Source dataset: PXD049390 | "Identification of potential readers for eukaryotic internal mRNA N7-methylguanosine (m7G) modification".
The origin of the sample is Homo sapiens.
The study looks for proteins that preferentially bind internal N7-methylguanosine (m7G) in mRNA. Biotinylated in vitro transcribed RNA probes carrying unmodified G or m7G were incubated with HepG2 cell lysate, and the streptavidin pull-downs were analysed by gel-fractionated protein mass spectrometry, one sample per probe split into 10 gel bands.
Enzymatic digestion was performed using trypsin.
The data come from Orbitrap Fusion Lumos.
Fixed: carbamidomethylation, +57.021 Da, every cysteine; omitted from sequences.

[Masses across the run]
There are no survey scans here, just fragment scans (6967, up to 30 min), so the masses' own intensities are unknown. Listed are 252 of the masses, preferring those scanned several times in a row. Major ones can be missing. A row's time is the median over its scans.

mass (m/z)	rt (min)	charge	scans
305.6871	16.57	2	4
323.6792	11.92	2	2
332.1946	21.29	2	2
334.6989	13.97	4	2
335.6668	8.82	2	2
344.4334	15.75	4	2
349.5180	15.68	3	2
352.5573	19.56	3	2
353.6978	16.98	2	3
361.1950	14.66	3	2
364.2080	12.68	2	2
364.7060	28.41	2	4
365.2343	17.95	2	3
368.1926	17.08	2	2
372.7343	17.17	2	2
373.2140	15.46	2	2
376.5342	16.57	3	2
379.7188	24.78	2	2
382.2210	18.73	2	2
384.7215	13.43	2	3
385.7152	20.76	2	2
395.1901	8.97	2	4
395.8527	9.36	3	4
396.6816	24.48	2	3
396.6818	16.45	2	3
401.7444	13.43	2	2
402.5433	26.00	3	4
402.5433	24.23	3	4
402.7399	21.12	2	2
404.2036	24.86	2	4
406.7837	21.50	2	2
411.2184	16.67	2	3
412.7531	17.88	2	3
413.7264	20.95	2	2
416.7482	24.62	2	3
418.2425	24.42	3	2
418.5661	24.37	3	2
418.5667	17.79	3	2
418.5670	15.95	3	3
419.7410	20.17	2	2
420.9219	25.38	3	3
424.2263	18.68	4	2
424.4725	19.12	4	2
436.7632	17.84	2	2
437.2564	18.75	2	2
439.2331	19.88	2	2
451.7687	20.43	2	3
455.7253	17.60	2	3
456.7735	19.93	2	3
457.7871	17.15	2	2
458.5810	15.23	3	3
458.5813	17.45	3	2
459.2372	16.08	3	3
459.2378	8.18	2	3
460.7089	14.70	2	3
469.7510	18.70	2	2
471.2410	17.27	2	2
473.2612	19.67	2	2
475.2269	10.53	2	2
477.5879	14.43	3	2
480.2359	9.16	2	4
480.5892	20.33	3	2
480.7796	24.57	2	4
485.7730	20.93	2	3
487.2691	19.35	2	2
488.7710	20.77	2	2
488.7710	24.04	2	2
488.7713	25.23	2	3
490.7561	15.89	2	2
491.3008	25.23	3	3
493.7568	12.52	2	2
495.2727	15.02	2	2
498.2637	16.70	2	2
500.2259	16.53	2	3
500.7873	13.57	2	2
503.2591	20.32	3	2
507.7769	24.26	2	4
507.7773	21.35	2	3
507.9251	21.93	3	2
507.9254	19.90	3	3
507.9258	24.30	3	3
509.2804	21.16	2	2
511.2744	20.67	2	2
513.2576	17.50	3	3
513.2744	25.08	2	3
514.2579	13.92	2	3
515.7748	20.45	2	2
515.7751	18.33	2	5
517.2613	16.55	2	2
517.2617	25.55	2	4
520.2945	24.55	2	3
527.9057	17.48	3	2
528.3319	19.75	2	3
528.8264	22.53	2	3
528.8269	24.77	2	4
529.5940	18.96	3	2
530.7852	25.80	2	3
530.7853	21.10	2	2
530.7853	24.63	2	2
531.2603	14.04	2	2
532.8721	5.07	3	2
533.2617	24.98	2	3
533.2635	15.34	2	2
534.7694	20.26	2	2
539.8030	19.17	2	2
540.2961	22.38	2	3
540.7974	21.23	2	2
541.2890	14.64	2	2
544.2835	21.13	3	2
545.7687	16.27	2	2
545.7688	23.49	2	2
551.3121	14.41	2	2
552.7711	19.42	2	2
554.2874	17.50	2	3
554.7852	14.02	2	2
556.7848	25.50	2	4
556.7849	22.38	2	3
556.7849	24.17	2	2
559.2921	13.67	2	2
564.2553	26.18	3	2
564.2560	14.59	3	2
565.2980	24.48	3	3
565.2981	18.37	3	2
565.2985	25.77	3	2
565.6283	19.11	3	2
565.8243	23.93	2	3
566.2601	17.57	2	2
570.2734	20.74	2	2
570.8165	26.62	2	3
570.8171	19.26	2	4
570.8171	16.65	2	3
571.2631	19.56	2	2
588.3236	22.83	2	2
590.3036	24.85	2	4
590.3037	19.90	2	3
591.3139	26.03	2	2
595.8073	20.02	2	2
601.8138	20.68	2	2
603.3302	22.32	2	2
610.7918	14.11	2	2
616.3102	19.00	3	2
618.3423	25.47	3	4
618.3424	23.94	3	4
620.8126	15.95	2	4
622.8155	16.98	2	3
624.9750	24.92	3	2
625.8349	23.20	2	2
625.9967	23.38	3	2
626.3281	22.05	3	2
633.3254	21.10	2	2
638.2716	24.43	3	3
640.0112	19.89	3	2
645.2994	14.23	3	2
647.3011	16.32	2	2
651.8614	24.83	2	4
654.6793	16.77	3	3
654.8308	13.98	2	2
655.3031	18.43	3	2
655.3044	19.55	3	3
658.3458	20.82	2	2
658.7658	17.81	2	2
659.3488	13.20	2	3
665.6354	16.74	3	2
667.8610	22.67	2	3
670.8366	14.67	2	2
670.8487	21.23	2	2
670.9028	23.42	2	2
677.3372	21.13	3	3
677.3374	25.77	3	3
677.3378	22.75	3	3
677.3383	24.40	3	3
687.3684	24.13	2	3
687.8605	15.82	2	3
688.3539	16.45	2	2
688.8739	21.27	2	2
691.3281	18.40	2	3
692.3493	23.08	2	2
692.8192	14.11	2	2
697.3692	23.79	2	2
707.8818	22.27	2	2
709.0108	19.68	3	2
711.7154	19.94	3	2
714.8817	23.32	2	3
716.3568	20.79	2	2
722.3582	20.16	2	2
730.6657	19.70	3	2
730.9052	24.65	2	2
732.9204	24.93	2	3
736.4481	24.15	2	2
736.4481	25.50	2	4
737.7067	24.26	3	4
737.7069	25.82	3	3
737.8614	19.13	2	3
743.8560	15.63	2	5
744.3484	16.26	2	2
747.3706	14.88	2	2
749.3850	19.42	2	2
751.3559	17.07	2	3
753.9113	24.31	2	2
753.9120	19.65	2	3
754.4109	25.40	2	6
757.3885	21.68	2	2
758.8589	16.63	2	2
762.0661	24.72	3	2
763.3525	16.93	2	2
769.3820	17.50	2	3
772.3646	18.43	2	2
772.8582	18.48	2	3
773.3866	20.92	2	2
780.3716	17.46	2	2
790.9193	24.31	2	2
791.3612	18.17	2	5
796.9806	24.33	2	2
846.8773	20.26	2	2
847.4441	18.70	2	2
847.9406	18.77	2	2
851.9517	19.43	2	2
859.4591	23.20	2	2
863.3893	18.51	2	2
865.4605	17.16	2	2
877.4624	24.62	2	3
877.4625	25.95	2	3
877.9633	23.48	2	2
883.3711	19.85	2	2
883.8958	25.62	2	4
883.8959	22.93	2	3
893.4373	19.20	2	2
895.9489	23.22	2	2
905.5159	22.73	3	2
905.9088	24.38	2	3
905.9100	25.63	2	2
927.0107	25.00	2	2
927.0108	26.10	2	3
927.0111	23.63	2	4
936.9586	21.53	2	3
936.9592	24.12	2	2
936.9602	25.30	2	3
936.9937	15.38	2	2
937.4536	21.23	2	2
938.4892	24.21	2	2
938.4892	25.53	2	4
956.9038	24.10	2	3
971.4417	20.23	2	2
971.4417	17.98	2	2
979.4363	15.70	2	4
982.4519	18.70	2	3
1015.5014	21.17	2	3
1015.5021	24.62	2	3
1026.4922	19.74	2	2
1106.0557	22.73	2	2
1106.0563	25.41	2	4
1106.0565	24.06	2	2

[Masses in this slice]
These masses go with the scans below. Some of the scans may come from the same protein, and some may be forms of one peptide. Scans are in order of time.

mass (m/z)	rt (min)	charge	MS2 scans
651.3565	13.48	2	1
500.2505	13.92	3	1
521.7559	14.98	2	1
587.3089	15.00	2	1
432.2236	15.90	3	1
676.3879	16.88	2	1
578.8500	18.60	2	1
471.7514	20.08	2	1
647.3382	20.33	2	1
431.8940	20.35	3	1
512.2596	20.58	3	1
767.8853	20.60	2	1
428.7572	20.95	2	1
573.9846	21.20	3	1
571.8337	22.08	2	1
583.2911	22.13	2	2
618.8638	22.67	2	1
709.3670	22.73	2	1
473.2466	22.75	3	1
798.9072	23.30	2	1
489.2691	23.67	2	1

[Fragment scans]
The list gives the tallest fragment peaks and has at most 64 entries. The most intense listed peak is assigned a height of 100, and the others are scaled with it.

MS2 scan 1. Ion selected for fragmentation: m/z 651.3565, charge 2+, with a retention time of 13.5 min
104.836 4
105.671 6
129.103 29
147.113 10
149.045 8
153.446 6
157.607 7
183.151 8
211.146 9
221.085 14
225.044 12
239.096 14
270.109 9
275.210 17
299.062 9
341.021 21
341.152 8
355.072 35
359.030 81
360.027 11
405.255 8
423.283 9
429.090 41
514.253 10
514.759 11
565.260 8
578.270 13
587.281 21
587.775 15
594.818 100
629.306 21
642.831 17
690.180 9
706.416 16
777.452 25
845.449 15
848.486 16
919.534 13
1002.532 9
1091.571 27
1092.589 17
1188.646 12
Proposed sequence: LPGDAAASSSAVKK - almost certain
Assignments: y1-H2O = 129.103, y1 = 147.113, a2 = 183.151, b2 = 211.146, int PGD = 270.109, y2 = 275.210, y13 2+ = 594.818, y7 = 706.416, y8 = 777.452, y9 = 848.486, y10 = 919.534, y12 = 1091.571, y13 = 1188.646

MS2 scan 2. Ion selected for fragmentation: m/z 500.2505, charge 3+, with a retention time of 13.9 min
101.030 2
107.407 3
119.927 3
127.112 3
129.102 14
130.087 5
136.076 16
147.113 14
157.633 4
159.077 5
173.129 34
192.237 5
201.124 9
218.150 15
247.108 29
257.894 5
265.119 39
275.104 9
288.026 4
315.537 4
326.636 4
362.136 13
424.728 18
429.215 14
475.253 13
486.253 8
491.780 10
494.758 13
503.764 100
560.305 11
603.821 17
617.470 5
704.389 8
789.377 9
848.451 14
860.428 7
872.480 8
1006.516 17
Proposed sequence: EYSIGTGSTKQEAK - almost certain
Assignments: y1-H2O = 129.102, y1-NH3 = 130.087, immonium Y = 136.076, y1 = 147.113, int GT = 159.077, y2-NH3 = 201.124, y2 = 218.150, a2 = 265.119, b2-H2O = 275.104, b3-H2O = 362.136, y8 2+ = 424.728, y4 = 475.253, y10-H2O 2+ = 494.758, y10 2+ = 503.764, y11 2+ = 560.305, y12 2+ = 603.821, y6 = 704.389, y8 = 848.451, y10 = 1006.516

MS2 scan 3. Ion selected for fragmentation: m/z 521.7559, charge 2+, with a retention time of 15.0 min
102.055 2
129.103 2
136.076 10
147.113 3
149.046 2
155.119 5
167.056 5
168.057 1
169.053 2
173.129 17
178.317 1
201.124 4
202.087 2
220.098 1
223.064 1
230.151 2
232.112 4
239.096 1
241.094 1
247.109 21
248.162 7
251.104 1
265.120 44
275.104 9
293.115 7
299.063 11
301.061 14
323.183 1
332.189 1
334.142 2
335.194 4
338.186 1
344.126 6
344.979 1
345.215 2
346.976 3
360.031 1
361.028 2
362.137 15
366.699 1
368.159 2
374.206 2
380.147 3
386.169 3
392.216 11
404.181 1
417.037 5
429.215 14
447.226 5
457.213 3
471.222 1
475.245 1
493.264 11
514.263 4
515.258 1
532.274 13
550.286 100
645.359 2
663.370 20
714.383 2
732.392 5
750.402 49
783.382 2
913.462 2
Relative to scan 2, this peptide measures about 456.23 Da lighter. Shared peaks include that scan's y1. Shifted by that mass, divided by the ion's charge: scan 2's y6 to 248.162 (y2 here), y8 to 392.216 (y4 here), y10 to 550.286 (y6 here), y11 2+ to 332.189 (y7 2+ here).
Proposed sequence: EYSIGTGSTK - almost certain
Assignments: a1 = 102.055, y1-H2O = 129.103, immonium Y = 136.076, y1 = 147.113, int SI-CO = 173.129, int SI = 201.124, y2-H2O = 230.151, y2 = 248.162, int YS = 251.104, a2 = 265.120, b2-H2O = 275.104, b2 = 293.115, y7-H2O 2+ = 323.183, y7 2+ = 332.189, y3 = 335.194, b3-H2O = 362.137, y8-H2O 2+ = 366.699, y4-H2O = 374.206, b3 = 380.147, y4 = 392.216, y5 = 493.264, y6-H2O = 532.274, y6 = 550.286, y7-H2O = 645.359, y7 = 663.370, y8-H2O = 732.392, y8 = 750.402, y9 = 913.462

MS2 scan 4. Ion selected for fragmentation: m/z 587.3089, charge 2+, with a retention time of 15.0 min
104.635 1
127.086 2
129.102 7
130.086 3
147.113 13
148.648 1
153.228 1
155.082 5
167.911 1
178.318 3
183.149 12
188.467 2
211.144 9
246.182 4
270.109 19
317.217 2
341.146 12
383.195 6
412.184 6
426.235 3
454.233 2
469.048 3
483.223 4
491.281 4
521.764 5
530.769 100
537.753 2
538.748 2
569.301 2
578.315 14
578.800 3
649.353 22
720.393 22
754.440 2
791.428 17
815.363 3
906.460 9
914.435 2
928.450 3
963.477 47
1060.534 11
Against scan 1, the neutral mass is about 128.10 Da lighter. Recurring here: that scan's b2 and y1. Moved by the same mass: scan 1's y7 to 578.315 (y6 here), y8 to 649.353 (y7 here), y9 to 720.393 (y8 here), y10 to 791.428 (y9 here), y12 to 963.477 (y11 here).
Proposed sequence: LPGDAAASSSAVK - almost certain
Assignments: int PG-CO = 127.086, y1-H2O = 129.102, y1-NH3 = 130.086, y1 = 147.113, int PG = 155.082, a2 = 183.149, b2 = 211.144, y2 = 246.182, int PGD = 270.109, y3 = 317.217, int PGDA = 341.146, b4 = 383.195, int PGDAA = 412.184, a5 = 426.235, b5 = 454.233, int PGDAAA = 483.223, y5 = 491.281, y12-H2O 2+ = 521.764, y12 2+ = 530.769, y6 = 578.315, parent-NH3 2+ = 578.800, y7 = 649.353, y8 = 720.393, y9 = 791.428, y10 = 906.460, b11 = 928.450, y11 = 963.477, y12 = 1060.534

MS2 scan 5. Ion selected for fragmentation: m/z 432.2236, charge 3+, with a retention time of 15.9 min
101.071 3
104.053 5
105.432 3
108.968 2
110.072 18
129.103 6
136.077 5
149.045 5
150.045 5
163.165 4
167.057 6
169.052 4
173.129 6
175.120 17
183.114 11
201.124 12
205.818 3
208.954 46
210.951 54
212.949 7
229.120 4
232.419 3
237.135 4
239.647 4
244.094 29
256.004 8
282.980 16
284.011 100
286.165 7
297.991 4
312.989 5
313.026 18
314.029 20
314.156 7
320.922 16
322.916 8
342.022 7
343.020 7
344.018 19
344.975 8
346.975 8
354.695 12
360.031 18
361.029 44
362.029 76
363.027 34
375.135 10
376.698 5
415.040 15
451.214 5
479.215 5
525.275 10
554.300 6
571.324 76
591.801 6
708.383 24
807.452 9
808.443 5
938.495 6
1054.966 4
Proposed sequence: LDQMVHPVAER - almost certain
Assignments: immonium Q = 101.071, immonium M = 104.053, immonium H = 110.072, y1 = 175.120, a2 = 201.124, b2 = 229.120, y5 2+ = 286.165, y6 2+ = 354.695, int DQM = 375.135, y5-NH3 = 554.300, y5 = 571.324, y6 = 708.383, y7 = 807.452, y8 = 938.495

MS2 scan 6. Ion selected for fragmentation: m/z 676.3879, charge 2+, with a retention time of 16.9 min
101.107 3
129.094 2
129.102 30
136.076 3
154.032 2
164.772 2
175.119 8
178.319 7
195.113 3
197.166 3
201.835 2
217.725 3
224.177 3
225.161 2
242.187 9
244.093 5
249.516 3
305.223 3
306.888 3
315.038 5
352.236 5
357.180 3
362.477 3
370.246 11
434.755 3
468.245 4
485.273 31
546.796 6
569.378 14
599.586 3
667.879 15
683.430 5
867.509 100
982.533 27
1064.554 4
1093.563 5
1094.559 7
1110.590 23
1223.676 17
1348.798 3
Proposed sequence: KLQDPSNPAIIR - almost certain
Assignments: a1 = 101.107, y1 = 175.119, b2-H2O = 224.177, b2-NH3 = 225.161, b2 = 242.187, int QD = 244.093, b3-H2O = 352.236, int LQD = 357.180, b3 = 370.246, b4-NH3 = 468.245, b4 = 485.273, y10-H2O 2+ = 546.796, y5 = 569.378, parent-NH3 2+ = 667.879, y8 = 867.509, y9 = 982.533, y10-NH3 = 1093.563, y10 = 1110.590, y11 = 1223.676

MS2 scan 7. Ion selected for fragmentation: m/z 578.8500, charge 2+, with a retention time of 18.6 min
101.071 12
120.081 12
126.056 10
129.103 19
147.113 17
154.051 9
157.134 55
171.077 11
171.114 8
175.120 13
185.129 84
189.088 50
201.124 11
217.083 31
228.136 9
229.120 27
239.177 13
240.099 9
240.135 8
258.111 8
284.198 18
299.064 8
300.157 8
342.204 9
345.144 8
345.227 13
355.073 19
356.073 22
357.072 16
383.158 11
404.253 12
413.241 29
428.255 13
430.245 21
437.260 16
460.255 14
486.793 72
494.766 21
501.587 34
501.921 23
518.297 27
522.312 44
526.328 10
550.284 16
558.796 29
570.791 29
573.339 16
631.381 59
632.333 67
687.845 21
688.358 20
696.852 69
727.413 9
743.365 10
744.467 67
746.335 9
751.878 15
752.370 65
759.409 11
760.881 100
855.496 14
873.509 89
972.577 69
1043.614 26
Proposed sequence: LAVEILNKEK - almost certain
Assignments: y1-H2O = 129.103, y1 = 147.113, a2 = 157.134, int AV = 171.114, b2 = 185.129, int VE-CO = 201.124, int LN = 228.136, int VE = 229.120, b3 = 284.198, int AVE = 300.157, int VEI = 342.204, y3 = 404.253, b4 = 413.241, y7-H2O 2+ = 428.255, y7 2+ = 437.260, y8 2+ = 486.793, y4 = 518.297, y9 2+ = 522.312, b5 = 526.328, y5 = 631.381, y6 = 744.467, y7-H2O = 855.496, y7 = 873.509, y8 = 972.577, y9 = 1043.614

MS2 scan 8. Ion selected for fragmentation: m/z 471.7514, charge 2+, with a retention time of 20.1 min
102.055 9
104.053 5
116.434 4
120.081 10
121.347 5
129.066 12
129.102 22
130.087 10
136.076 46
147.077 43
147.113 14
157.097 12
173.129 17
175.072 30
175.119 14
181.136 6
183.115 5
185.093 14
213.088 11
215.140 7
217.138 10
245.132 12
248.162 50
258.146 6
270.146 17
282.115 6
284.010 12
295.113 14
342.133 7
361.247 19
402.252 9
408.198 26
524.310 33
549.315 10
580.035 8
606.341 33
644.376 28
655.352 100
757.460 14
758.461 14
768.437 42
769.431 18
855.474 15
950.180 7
Proposed sequence: SSIMYLTK - almost certain
Assignments: immonium M = 104.053, y1-H2O = 129.102, y1-NH3 = 130.087, immonium Y = 136.076, a2 = 147.077, y1 = 147.113, b2 = 175.072, int LT = 215.140, int IM-CO = 217.138, int IM = 245.132, y2 = 248.162, b3-H2O = 270.146, int MY = 295.113, y3 = 361.247, int IMY = 408.198, y4 = 524.310, y5 = 655.352, y6 = 768.437, y7 = 855.474

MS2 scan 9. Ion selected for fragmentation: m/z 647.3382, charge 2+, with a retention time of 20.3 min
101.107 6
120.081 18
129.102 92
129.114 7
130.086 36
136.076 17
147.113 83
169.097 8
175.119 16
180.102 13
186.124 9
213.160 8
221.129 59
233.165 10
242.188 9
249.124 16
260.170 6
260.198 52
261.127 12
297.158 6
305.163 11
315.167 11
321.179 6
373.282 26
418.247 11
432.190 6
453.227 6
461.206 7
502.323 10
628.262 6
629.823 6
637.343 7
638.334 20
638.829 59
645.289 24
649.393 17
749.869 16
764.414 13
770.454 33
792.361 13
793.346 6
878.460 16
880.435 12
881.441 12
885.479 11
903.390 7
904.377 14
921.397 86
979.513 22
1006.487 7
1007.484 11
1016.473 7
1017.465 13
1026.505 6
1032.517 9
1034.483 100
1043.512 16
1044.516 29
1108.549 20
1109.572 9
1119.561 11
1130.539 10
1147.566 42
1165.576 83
Proposed sequence: KGETNDFELLK - almost certain
Assignments: a1 = 101.107, immonium F = 120.081, y1-H2O = 129.102, y1-NH3 = 130.086, y1 = 147.113, b2-NH3 = 169.097, b2 = 186.124, y2-H2O = 242.188, y2 = 260.198, b3-H2O = 297.158, b3 = 315.167, y3 = 373.282, b8 2+ = 461.206, y4 = 502.323, b6-NH3 = 628.262, parent-H2O 2+ = 638.334, parent-NH3 2+ = 638.829, b6 = 645.289, y5 = 649.393, y6 = 764.414, b7 = 792.361, y7 = 878.460, b8-H2O = 903.390, b8-NH3 = 904.377, b8 = 921.397, y8 = 979.513, a9 = 1006.487, b9-H2O = 1016.473, b9-NH3 = 1017.465, b9 = 1034.483, y9 = 1108.549, b10-NH3 = 1130.539, b10 = 1147.566, y10 = 1165.576

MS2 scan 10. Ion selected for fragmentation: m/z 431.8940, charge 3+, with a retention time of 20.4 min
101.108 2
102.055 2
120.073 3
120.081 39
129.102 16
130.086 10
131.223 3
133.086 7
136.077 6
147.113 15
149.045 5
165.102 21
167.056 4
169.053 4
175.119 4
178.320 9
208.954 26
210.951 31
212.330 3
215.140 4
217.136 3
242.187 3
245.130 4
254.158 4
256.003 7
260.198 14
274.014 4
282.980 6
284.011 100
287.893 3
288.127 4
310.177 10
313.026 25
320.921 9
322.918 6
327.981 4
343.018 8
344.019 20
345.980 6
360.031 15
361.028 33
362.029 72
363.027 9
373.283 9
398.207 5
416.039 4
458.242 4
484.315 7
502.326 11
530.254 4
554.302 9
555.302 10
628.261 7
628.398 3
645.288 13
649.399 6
Same neutral mass as scan 9, at another charge and at about the same time. Shared peaks include scan 9's b6, y1, y2, y3, y4 and y5.
Proposed sequence: KGETNDFELLK - almost certain
Assignments: a1 = 101.108, immonium E = 102.055, immonium F = 120.081, y1-H2O = 129.102, y1-NH3 = 130.086, y1 = 147.113, y2-H2O = 242.187, y2 = 260.198, y3 = 373.283, b4-H2O = 398.207, y4-H2O = 484.315, y4 = 502.326, b5 = 530.254, b6-NH3 = 628.261, b6 = 645.288, y5 = 649.399

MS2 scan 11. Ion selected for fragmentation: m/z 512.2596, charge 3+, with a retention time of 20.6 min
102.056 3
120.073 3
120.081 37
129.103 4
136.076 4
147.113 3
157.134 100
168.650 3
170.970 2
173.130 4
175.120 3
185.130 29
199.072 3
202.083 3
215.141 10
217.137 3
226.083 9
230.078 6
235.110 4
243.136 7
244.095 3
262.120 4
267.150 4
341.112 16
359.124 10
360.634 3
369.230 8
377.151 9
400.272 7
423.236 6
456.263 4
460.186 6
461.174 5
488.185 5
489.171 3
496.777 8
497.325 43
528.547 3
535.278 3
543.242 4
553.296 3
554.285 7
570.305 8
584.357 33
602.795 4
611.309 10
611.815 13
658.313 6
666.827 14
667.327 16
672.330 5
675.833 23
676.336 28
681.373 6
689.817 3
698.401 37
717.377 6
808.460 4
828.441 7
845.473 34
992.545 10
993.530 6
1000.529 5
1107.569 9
Proposed sequence: ALENDFFNSPPRK - almost certain
Assignments: immonium E = 102.056, immonium F = 120.081, y1-H2O = 129.103, y1 = 147.113, a2 = 157.134, b2 = 185.130, int NS = 202.083, int LE-CO = 215.141, int EN-H2O = 226.083, int ND = 230.078, int LE = 243.136, int EN = 244.095, int FN = 262.120, int END-H2O = 341.112, int END = 359.124, int NDF = 377.151, y3 = 400.272, y7 2+ = 423.236, y8 2+ = 496.777, y4 = 497.325, b5 = 543.242, y9 2+ = 554.285, y5 = 584.357, y10-NH3 2+ = 602.795, y10 2+ = 611.309, y10 2+ isotope = 611.815, y11-H2O 2+ = 666.827, y11-NH3 2+ = 667.327, y11 2+ = 675.833, y11 2+ isotope = 676.336, y6-NH3 = 681.373, y6 = 698.401, y7-NH3 = 828.441, y7 = 845.473, y8 = 992.545, y9 = 1107.569

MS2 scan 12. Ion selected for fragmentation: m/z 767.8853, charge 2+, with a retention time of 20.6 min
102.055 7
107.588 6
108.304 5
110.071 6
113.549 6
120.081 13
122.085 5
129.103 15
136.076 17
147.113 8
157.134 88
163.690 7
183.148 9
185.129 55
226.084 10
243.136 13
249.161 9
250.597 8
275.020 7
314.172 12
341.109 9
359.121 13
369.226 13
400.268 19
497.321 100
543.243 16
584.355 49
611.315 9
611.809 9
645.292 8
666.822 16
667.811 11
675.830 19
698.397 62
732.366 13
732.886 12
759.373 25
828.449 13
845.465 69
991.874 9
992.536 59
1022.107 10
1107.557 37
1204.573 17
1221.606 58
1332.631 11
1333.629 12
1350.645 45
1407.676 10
Same neutral mass as scan 11, at another charge and at about the same time. Recurring here: scan 11's y3, y4, y5, y6, y7, y8, y9 and y11 2+.
Proposed sequence: ALENDFFNSPPRK - almost certain
Assignments: immonium E = 102.055, immonium F = 120.081, y1-H2O = 129.103, y1 = 147.113, a2 = 157.134, b2 = 185.129, int LE = 243.136, b3 = 314.172, int END-H2O = 341.109, int END = 359.121, y3 = 400.268, y4 = 497.321, b5 = 543.243, y5 = 584.355, y11-H2O 2+ = 666.822, y11 2+ = 675.830, y6 = 698.397, y12 2+ = 732.366, parent-NH3 2+ = 759.373, y7 = 845.465, y8 = 992.536, y9 = 1107.557, y10-NH3 = 1204.573, y10 = 1221.606, y11-H2O = 1332.631, y11-NH3 = 1333.629, y11 = 1350.645

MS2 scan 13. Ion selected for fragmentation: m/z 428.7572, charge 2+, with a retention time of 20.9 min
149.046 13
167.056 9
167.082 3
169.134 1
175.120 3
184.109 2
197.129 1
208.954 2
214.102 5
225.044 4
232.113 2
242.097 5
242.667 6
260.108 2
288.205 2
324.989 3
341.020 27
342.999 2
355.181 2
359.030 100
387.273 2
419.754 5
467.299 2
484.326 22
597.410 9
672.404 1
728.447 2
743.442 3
Proposed sequence: QMLPVIR - almost certain
Assignments: y1 = 175.120, a2 = 232.113, b2-H2O = 242.097, y4 2+ = 242.667, b2 = 260.108, y2 = 288.205, b3-H2O = 355.181, y3 = 387.273, parent-H2O 2+ = 419.754, y4-NH3 = 467.299, y4 = 484.326, y5 = 597.410, y6 = 728.447

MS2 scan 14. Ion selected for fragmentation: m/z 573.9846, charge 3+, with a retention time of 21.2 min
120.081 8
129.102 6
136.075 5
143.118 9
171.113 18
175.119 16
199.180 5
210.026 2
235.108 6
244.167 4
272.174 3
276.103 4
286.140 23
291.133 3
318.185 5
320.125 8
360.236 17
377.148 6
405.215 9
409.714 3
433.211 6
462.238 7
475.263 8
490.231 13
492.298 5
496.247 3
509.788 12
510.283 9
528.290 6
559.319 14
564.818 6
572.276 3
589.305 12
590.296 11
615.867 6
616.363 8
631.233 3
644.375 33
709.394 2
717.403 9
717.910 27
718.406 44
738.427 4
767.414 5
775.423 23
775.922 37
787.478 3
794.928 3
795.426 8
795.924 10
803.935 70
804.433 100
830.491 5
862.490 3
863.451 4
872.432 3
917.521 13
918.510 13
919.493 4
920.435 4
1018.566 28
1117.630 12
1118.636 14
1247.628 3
Proposed sequence: IGDFGLVTSLKNDGKR - almost certain
Assignments: immonium F = 120.081, a2 = 143.118, b2 = 171.113, y1 = 175.119, b3 = 286.140, int FGL = 318.185, int GDF = 320.125, y3 = 360.236, int GDFG = 377.148, a4 = 405.215, b4 = 433.211, a5 = 462.238, y4 = 475.263, b5 = 490.231, y9 2+ = 509.788, y10 2+ = 559.319, y5-NH3 = 572.276, y5 = 589.305, y11 2+ = 615.867, y11 2+ isotope = 616.363, y12 2+ = 644.375, y13-NH3 2+ = 709.394, y6 = 717.403, y13 2+ = 717.910, y13 2+ isotope = 718.406, y14 2+ = 775.423, y14 2+ isotope = 775.922, y15-H2O 2+ = 794.928, y15-NH3 2+ = 795.426, y15-NH3 2+ isotope = 795.924, y15 2+ = 803.935, y15 2+ isotope = 804.433, y7 = 830.491, y8 = 917.521, y9 = 1018.566, y10 = 1117.630, y10 isotope = 1118.636

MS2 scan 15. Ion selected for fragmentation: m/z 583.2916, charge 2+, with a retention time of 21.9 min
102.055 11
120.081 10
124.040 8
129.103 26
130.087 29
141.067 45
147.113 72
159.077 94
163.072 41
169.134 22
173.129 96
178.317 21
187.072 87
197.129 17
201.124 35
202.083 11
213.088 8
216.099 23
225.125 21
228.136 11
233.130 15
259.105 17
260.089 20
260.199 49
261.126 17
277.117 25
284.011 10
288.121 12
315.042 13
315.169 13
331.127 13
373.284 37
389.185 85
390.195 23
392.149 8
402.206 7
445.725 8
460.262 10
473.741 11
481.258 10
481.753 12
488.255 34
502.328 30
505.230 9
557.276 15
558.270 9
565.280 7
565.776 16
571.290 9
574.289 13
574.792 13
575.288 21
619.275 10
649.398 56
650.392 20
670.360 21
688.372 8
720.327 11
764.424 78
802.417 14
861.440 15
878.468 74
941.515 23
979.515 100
Against scan 10, this peptide measures about 128.09 Da lighter. Recurring here: that scan's y1, y2, y3, y4 and y5.
Proposed sequence: GETNDFELLK - almost certain
Assignments: immonium E = 102.055, immonium F = 120.081, y1-H2O = 129.103, y1-NH3 = 130.087, y1 = 147.113, a2 = 159.077, b2 = 187.072, int TN = 216.099, y2 = 260.199, b3 = 288.121, int TND = 331.127, y3 = 373.284, int DFE = 392.149, y8-H2O 2+ = 481.258, y8-NH3 2+ = 481.753, y4 = 502.328, int DFEL = 505.230, parent-H2O 2+ = 574.289, parent-H2O 2+ isotope = 574.792, y5 = 649.398, y6 = 764.424, y7-NH3 = 861.440, y7 = 878.468, y8 = 979.515

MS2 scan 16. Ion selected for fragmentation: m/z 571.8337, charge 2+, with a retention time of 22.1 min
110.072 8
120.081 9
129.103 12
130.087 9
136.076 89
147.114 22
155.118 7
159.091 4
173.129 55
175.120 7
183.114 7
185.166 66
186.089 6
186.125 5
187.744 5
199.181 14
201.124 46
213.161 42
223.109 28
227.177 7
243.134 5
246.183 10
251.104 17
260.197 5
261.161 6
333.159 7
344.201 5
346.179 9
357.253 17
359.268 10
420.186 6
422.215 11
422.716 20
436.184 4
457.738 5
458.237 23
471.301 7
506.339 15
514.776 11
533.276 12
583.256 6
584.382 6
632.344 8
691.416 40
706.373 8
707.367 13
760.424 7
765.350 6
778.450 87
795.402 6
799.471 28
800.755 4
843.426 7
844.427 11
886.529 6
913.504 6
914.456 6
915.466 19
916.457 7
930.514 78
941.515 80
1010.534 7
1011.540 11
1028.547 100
Proposed sequence: IVMSQLNPLK - almost certain
Assignments: y1-H2O = 129.103, y1-NH3 = 130.087, y1 = 147.114, a2 = 185.166, b2 = 213.161, y2 = 260.197, b3 = 344.201, y3 = 357.253, y4 = 471.301, y5 = 584.382, y7 = 799.471, y8 = 930.514
Probably co-isolated: ISYSGQFLVK [z=2] - b2 = 201.124, y2 = 246.183, y3 = 359.268, y4 = 506.339, y6 = 691.416, y7 = 778.450, y8 = 941.515, y9 = 1028.547

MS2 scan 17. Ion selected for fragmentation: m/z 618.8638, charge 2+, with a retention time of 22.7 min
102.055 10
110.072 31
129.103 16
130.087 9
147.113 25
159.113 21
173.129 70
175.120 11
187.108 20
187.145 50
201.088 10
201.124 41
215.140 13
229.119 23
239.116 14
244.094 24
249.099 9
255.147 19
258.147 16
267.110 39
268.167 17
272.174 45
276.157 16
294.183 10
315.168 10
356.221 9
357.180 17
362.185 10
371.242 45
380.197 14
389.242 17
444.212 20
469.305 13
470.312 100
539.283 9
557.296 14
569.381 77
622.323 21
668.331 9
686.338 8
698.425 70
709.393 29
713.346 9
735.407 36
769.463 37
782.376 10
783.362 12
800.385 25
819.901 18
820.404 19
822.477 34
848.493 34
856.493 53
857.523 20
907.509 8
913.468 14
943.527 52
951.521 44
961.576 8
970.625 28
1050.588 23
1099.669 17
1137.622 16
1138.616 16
Proposed sequence: HEILELIIEK - almost certain
Assignments: immonium E = 102.055, immonium H = 110.072, y1-H2O = 129.103, y1-NH3 = 130.087, y1 = 147.113, a2 = 239.116, b2-H2O = 249.099, y2-H2O = 258.147, b2 = 267.110, y2 = 276.157, int EIL = 356.221, b3-H2O = 362.185, b3 = 380.197, y3 = 389.242, int ILEL = 469.305, b5 = 622.323, b6 = 735.407, b7 = 848.493, b8 = 961.576, y8 = 970.625, y9 = 1099.669
Probably co-isolated: TVNELQNLSSAEVVVPR [z=3] - y1 = 175.120, b2 = 201.124, y2 = 272.174, b3 = 315.168, y3 = 371.242, b4 = 444.212, y4 = 470.312, b5 = 557.296, y5 = 569.381, y6 = 698.425, y7 = 769.463, y8 = 856.493, y9 = 943.527

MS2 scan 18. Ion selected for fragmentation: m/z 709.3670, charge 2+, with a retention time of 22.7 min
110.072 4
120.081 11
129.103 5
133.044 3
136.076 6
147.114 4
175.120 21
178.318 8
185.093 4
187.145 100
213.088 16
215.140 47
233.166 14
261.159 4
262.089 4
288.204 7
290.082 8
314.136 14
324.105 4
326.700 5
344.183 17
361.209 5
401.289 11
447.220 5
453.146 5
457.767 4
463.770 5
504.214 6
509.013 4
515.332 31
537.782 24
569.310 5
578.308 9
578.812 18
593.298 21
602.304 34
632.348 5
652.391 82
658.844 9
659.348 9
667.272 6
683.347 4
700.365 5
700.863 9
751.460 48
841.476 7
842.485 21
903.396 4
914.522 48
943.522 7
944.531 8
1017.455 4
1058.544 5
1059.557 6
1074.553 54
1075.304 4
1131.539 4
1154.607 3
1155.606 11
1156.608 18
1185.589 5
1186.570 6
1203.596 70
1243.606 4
Proposed sequence: TLECYVHNLLR - about even; alternatively TIECYVHNLLR - about even
Assignments for the first candidate: immonium H = 110.072, immonium C(cam) = 133.044, immonium Y = 136.076, y1 = 175.120, a2 = 187.145, b2 = 215.140, int EC-CO = 262.089, y2 = 288.204, int EC = 290.082, int CY = 324.105, y5 2+ = 326.700, b3 = 344.183, y3 = 401.289, int ECY = 453.146, y7 2+ = 457.767, b4 = 504.214, y4 = 515.332, y8 2+ = 537.782, y9-H2O 2+ = 593.298, y9 2+ = 602.304, y5 = 652.391, y10 2+ = 658.844, y10 2+ isotope = 659.348, b5 = 667.272, parent-H2O 2+ = 700.365, parent-NH3 2+ = 700.863, y6 = 751.460, b7 = 903.396, y7 = 914.522, b8 = 1017.455, y8 = 1074.553, y9-H2O = 1185.589, y9-NH3 = 1186.570, y9 = 1203.596, b10 = 1243.606

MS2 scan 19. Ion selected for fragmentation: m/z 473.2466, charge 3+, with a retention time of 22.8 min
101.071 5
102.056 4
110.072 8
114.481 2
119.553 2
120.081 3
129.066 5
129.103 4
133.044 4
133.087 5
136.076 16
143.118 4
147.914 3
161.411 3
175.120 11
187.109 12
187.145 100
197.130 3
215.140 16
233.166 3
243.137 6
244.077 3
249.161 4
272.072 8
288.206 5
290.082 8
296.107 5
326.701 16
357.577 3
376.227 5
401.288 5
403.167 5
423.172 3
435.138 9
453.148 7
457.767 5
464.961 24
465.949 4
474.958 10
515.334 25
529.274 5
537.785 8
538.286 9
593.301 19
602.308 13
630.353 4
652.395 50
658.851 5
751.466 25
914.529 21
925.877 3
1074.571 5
Proposed sequence: TLECYVHNLLR - about even; alternatively TIECYVHNLLR - about even
Assignments for the first candidate: immonium E = 102.056, immonium H = 110.072, immonium C(cam) = 133.044, immonium Y = 136.076, y1 = 175.120, a2 = 187.145, b2-H2O = 197.130, b2 = 215.140, int LE = 243.137, int EC-H2O = 272.072, y2 = 288.206, int EC = 290.082, y5 2+ = 326.701, y3 = 401.288, int LEC = 403.167, int CYV = 423.172, int ECY-H2O = 435.138, int ECY = 453.148, y7 2+ = 457.767, y4 = 515.334, y8-NH3 2+ = 529.274, y8 2+ = 537.785, y8 2+ isotope = 538.286, y9-H2O 2+ = 593.301, y9 2+ = 602.308, y5 = 652.395, y10 2+ = 658.851, y6 = 751.466, y7 = 914.529, y8 = 1074.571

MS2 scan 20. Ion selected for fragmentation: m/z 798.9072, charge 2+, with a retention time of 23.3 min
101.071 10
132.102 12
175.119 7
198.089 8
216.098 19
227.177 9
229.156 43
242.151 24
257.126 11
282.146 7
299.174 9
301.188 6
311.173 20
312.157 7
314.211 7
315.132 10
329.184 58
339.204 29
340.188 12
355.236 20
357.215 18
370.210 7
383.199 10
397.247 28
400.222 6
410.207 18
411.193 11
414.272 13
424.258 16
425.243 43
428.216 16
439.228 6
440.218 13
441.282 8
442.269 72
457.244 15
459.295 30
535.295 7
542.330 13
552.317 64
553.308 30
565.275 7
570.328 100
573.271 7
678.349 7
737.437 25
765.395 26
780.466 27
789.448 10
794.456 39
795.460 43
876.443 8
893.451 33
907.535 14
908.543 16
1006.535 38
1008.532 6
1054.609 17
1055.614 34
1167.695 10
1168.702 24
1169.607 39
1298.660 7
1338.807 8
Proposed sequence: EGLQYLQSLNFER - almost certain
Assignments: immonium Q = 101.071, y1 = 175.119, b3-H2O = 282.146, y6 2+ = 383.199, a4 = 400.222, b4-H2O = 410.207, b4-NH3 = 411.193, b4 = 428.216, y4 = 565.275, b5-H2O = 573.271, y6 = 765.395, y7 = 893.451, y8 = 1006.535, y9 = 1169.607

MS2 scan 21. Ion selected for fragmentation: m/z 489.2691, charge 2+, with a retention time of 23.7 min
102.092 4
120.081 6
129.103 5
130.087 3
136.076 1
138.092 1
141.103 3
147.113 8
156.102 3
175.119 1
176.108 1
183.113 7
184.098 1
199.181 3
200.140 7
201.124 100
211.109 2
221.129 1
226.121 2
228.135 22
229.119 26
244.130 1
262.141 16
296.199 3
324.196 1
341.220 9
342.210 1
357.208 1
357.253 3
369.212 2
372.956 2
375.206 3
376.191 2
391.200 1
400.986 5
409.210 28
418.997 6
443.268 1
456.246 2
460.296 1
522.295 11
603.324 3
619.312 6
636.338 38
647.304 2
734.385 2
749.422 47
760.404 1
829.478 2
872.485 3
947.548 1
Proposed sequence: DLINIFDK - almost certain
Assignments: immonium F = 120.081, y1-H2O = 129.103, y1-NH3 = 130.087, y1 = 147.113, int IN-CO = 200.140, a2 = 201.124, b2-H2O = 211.109, int IN = 228.135, b2 = 229.119, y2-H2O = 244.130, y2 = 262.141, b3-H2O = 324.196, int LIN = 341.220, int NIF = 375.206, int IFD = 376.191, y3-H2O = 391.200, y3 = 409.210, b4 = 456.246, y4 = 522.295, y5-NH3 = 619.312, y5 = 636.338, y6 = 749.422

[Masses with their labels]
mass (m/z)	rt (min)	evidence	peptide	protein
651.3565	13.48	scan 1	LPGDAAASSSAVKK	RRN3
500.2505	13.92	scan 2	EYSIGTGSTKQEAK	EIF2AK2
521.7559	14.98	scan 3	EYSIGTGSTK	EIF2AK2
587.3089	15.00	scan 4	LPGDAAASSSAVK	RRN3
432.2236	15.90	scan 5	LDQMVHPVAER	RRN3
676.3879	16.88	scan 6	KLQDPSNPAIIR	RRN3 (or a close relative)
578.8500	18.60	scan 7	LAVEILNKEK	EIF2AK2
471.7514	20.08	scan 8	SSIMYLTK	RRN3 (or a close relative)
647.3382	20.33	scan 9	KGETNDFELLK	RRN3
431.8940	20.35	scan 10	KGETNDFELLK	RRN3
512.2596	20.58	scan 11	ALENDFFNSPPRK	RRN3 (or a close relative)
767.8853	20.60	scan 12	ALENDFFNSPPRK	RRN3 (or a close relative)
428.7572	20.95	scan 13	QMLPVIR	RRN3
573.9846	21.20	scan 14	IGDFGLVTSLKNDGKR	EIF2AK2
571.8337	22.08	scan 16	IVMSQLNPLK	RRN3 (or a close relative)
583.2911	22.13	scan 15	GETNDFELLK	RRN3 (or a close relative)
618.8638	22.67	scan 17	HEILELIIEK	RRN3 (or a close relative)
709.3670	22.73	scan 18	TLECYVHNLLR (I or L uncertain)	RRN3 (or a close relative)
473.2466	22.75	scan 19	TLECYVHNLLR (I or L uncertain)	RRN3 (or a close relative)
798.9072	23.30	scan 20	EGLQYLQSLNFER	RRN3
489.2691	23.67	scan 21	DLINIFDK	RRN3

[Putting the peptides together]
- Scans 1, 4, 5, 6, 8, 9, 10, 11, 12, 13, 15, 16, 17, 18, 19, 20 and 21: 14 peptides of RNA polymerase I-specific transcription initiation factor RRN3 (RRN3, Q9NYV6). These scans cover residues 10-23, 36-48, 65-75, 97-104, 221-231, 241-250, 303-313, 346-353, 389-400, 481-503 and 535-541 of its 651 residues. 7 of the peptides could also come from a close relative.
- Scans 2, 3, 7 and 14: 4 peptides of Interferon-induced, double-stranded RNA-activated protein kinase (EIF2AK2, P19525). These scans cover residues 70-79, 141-154 and 430-445 of its 551 residues.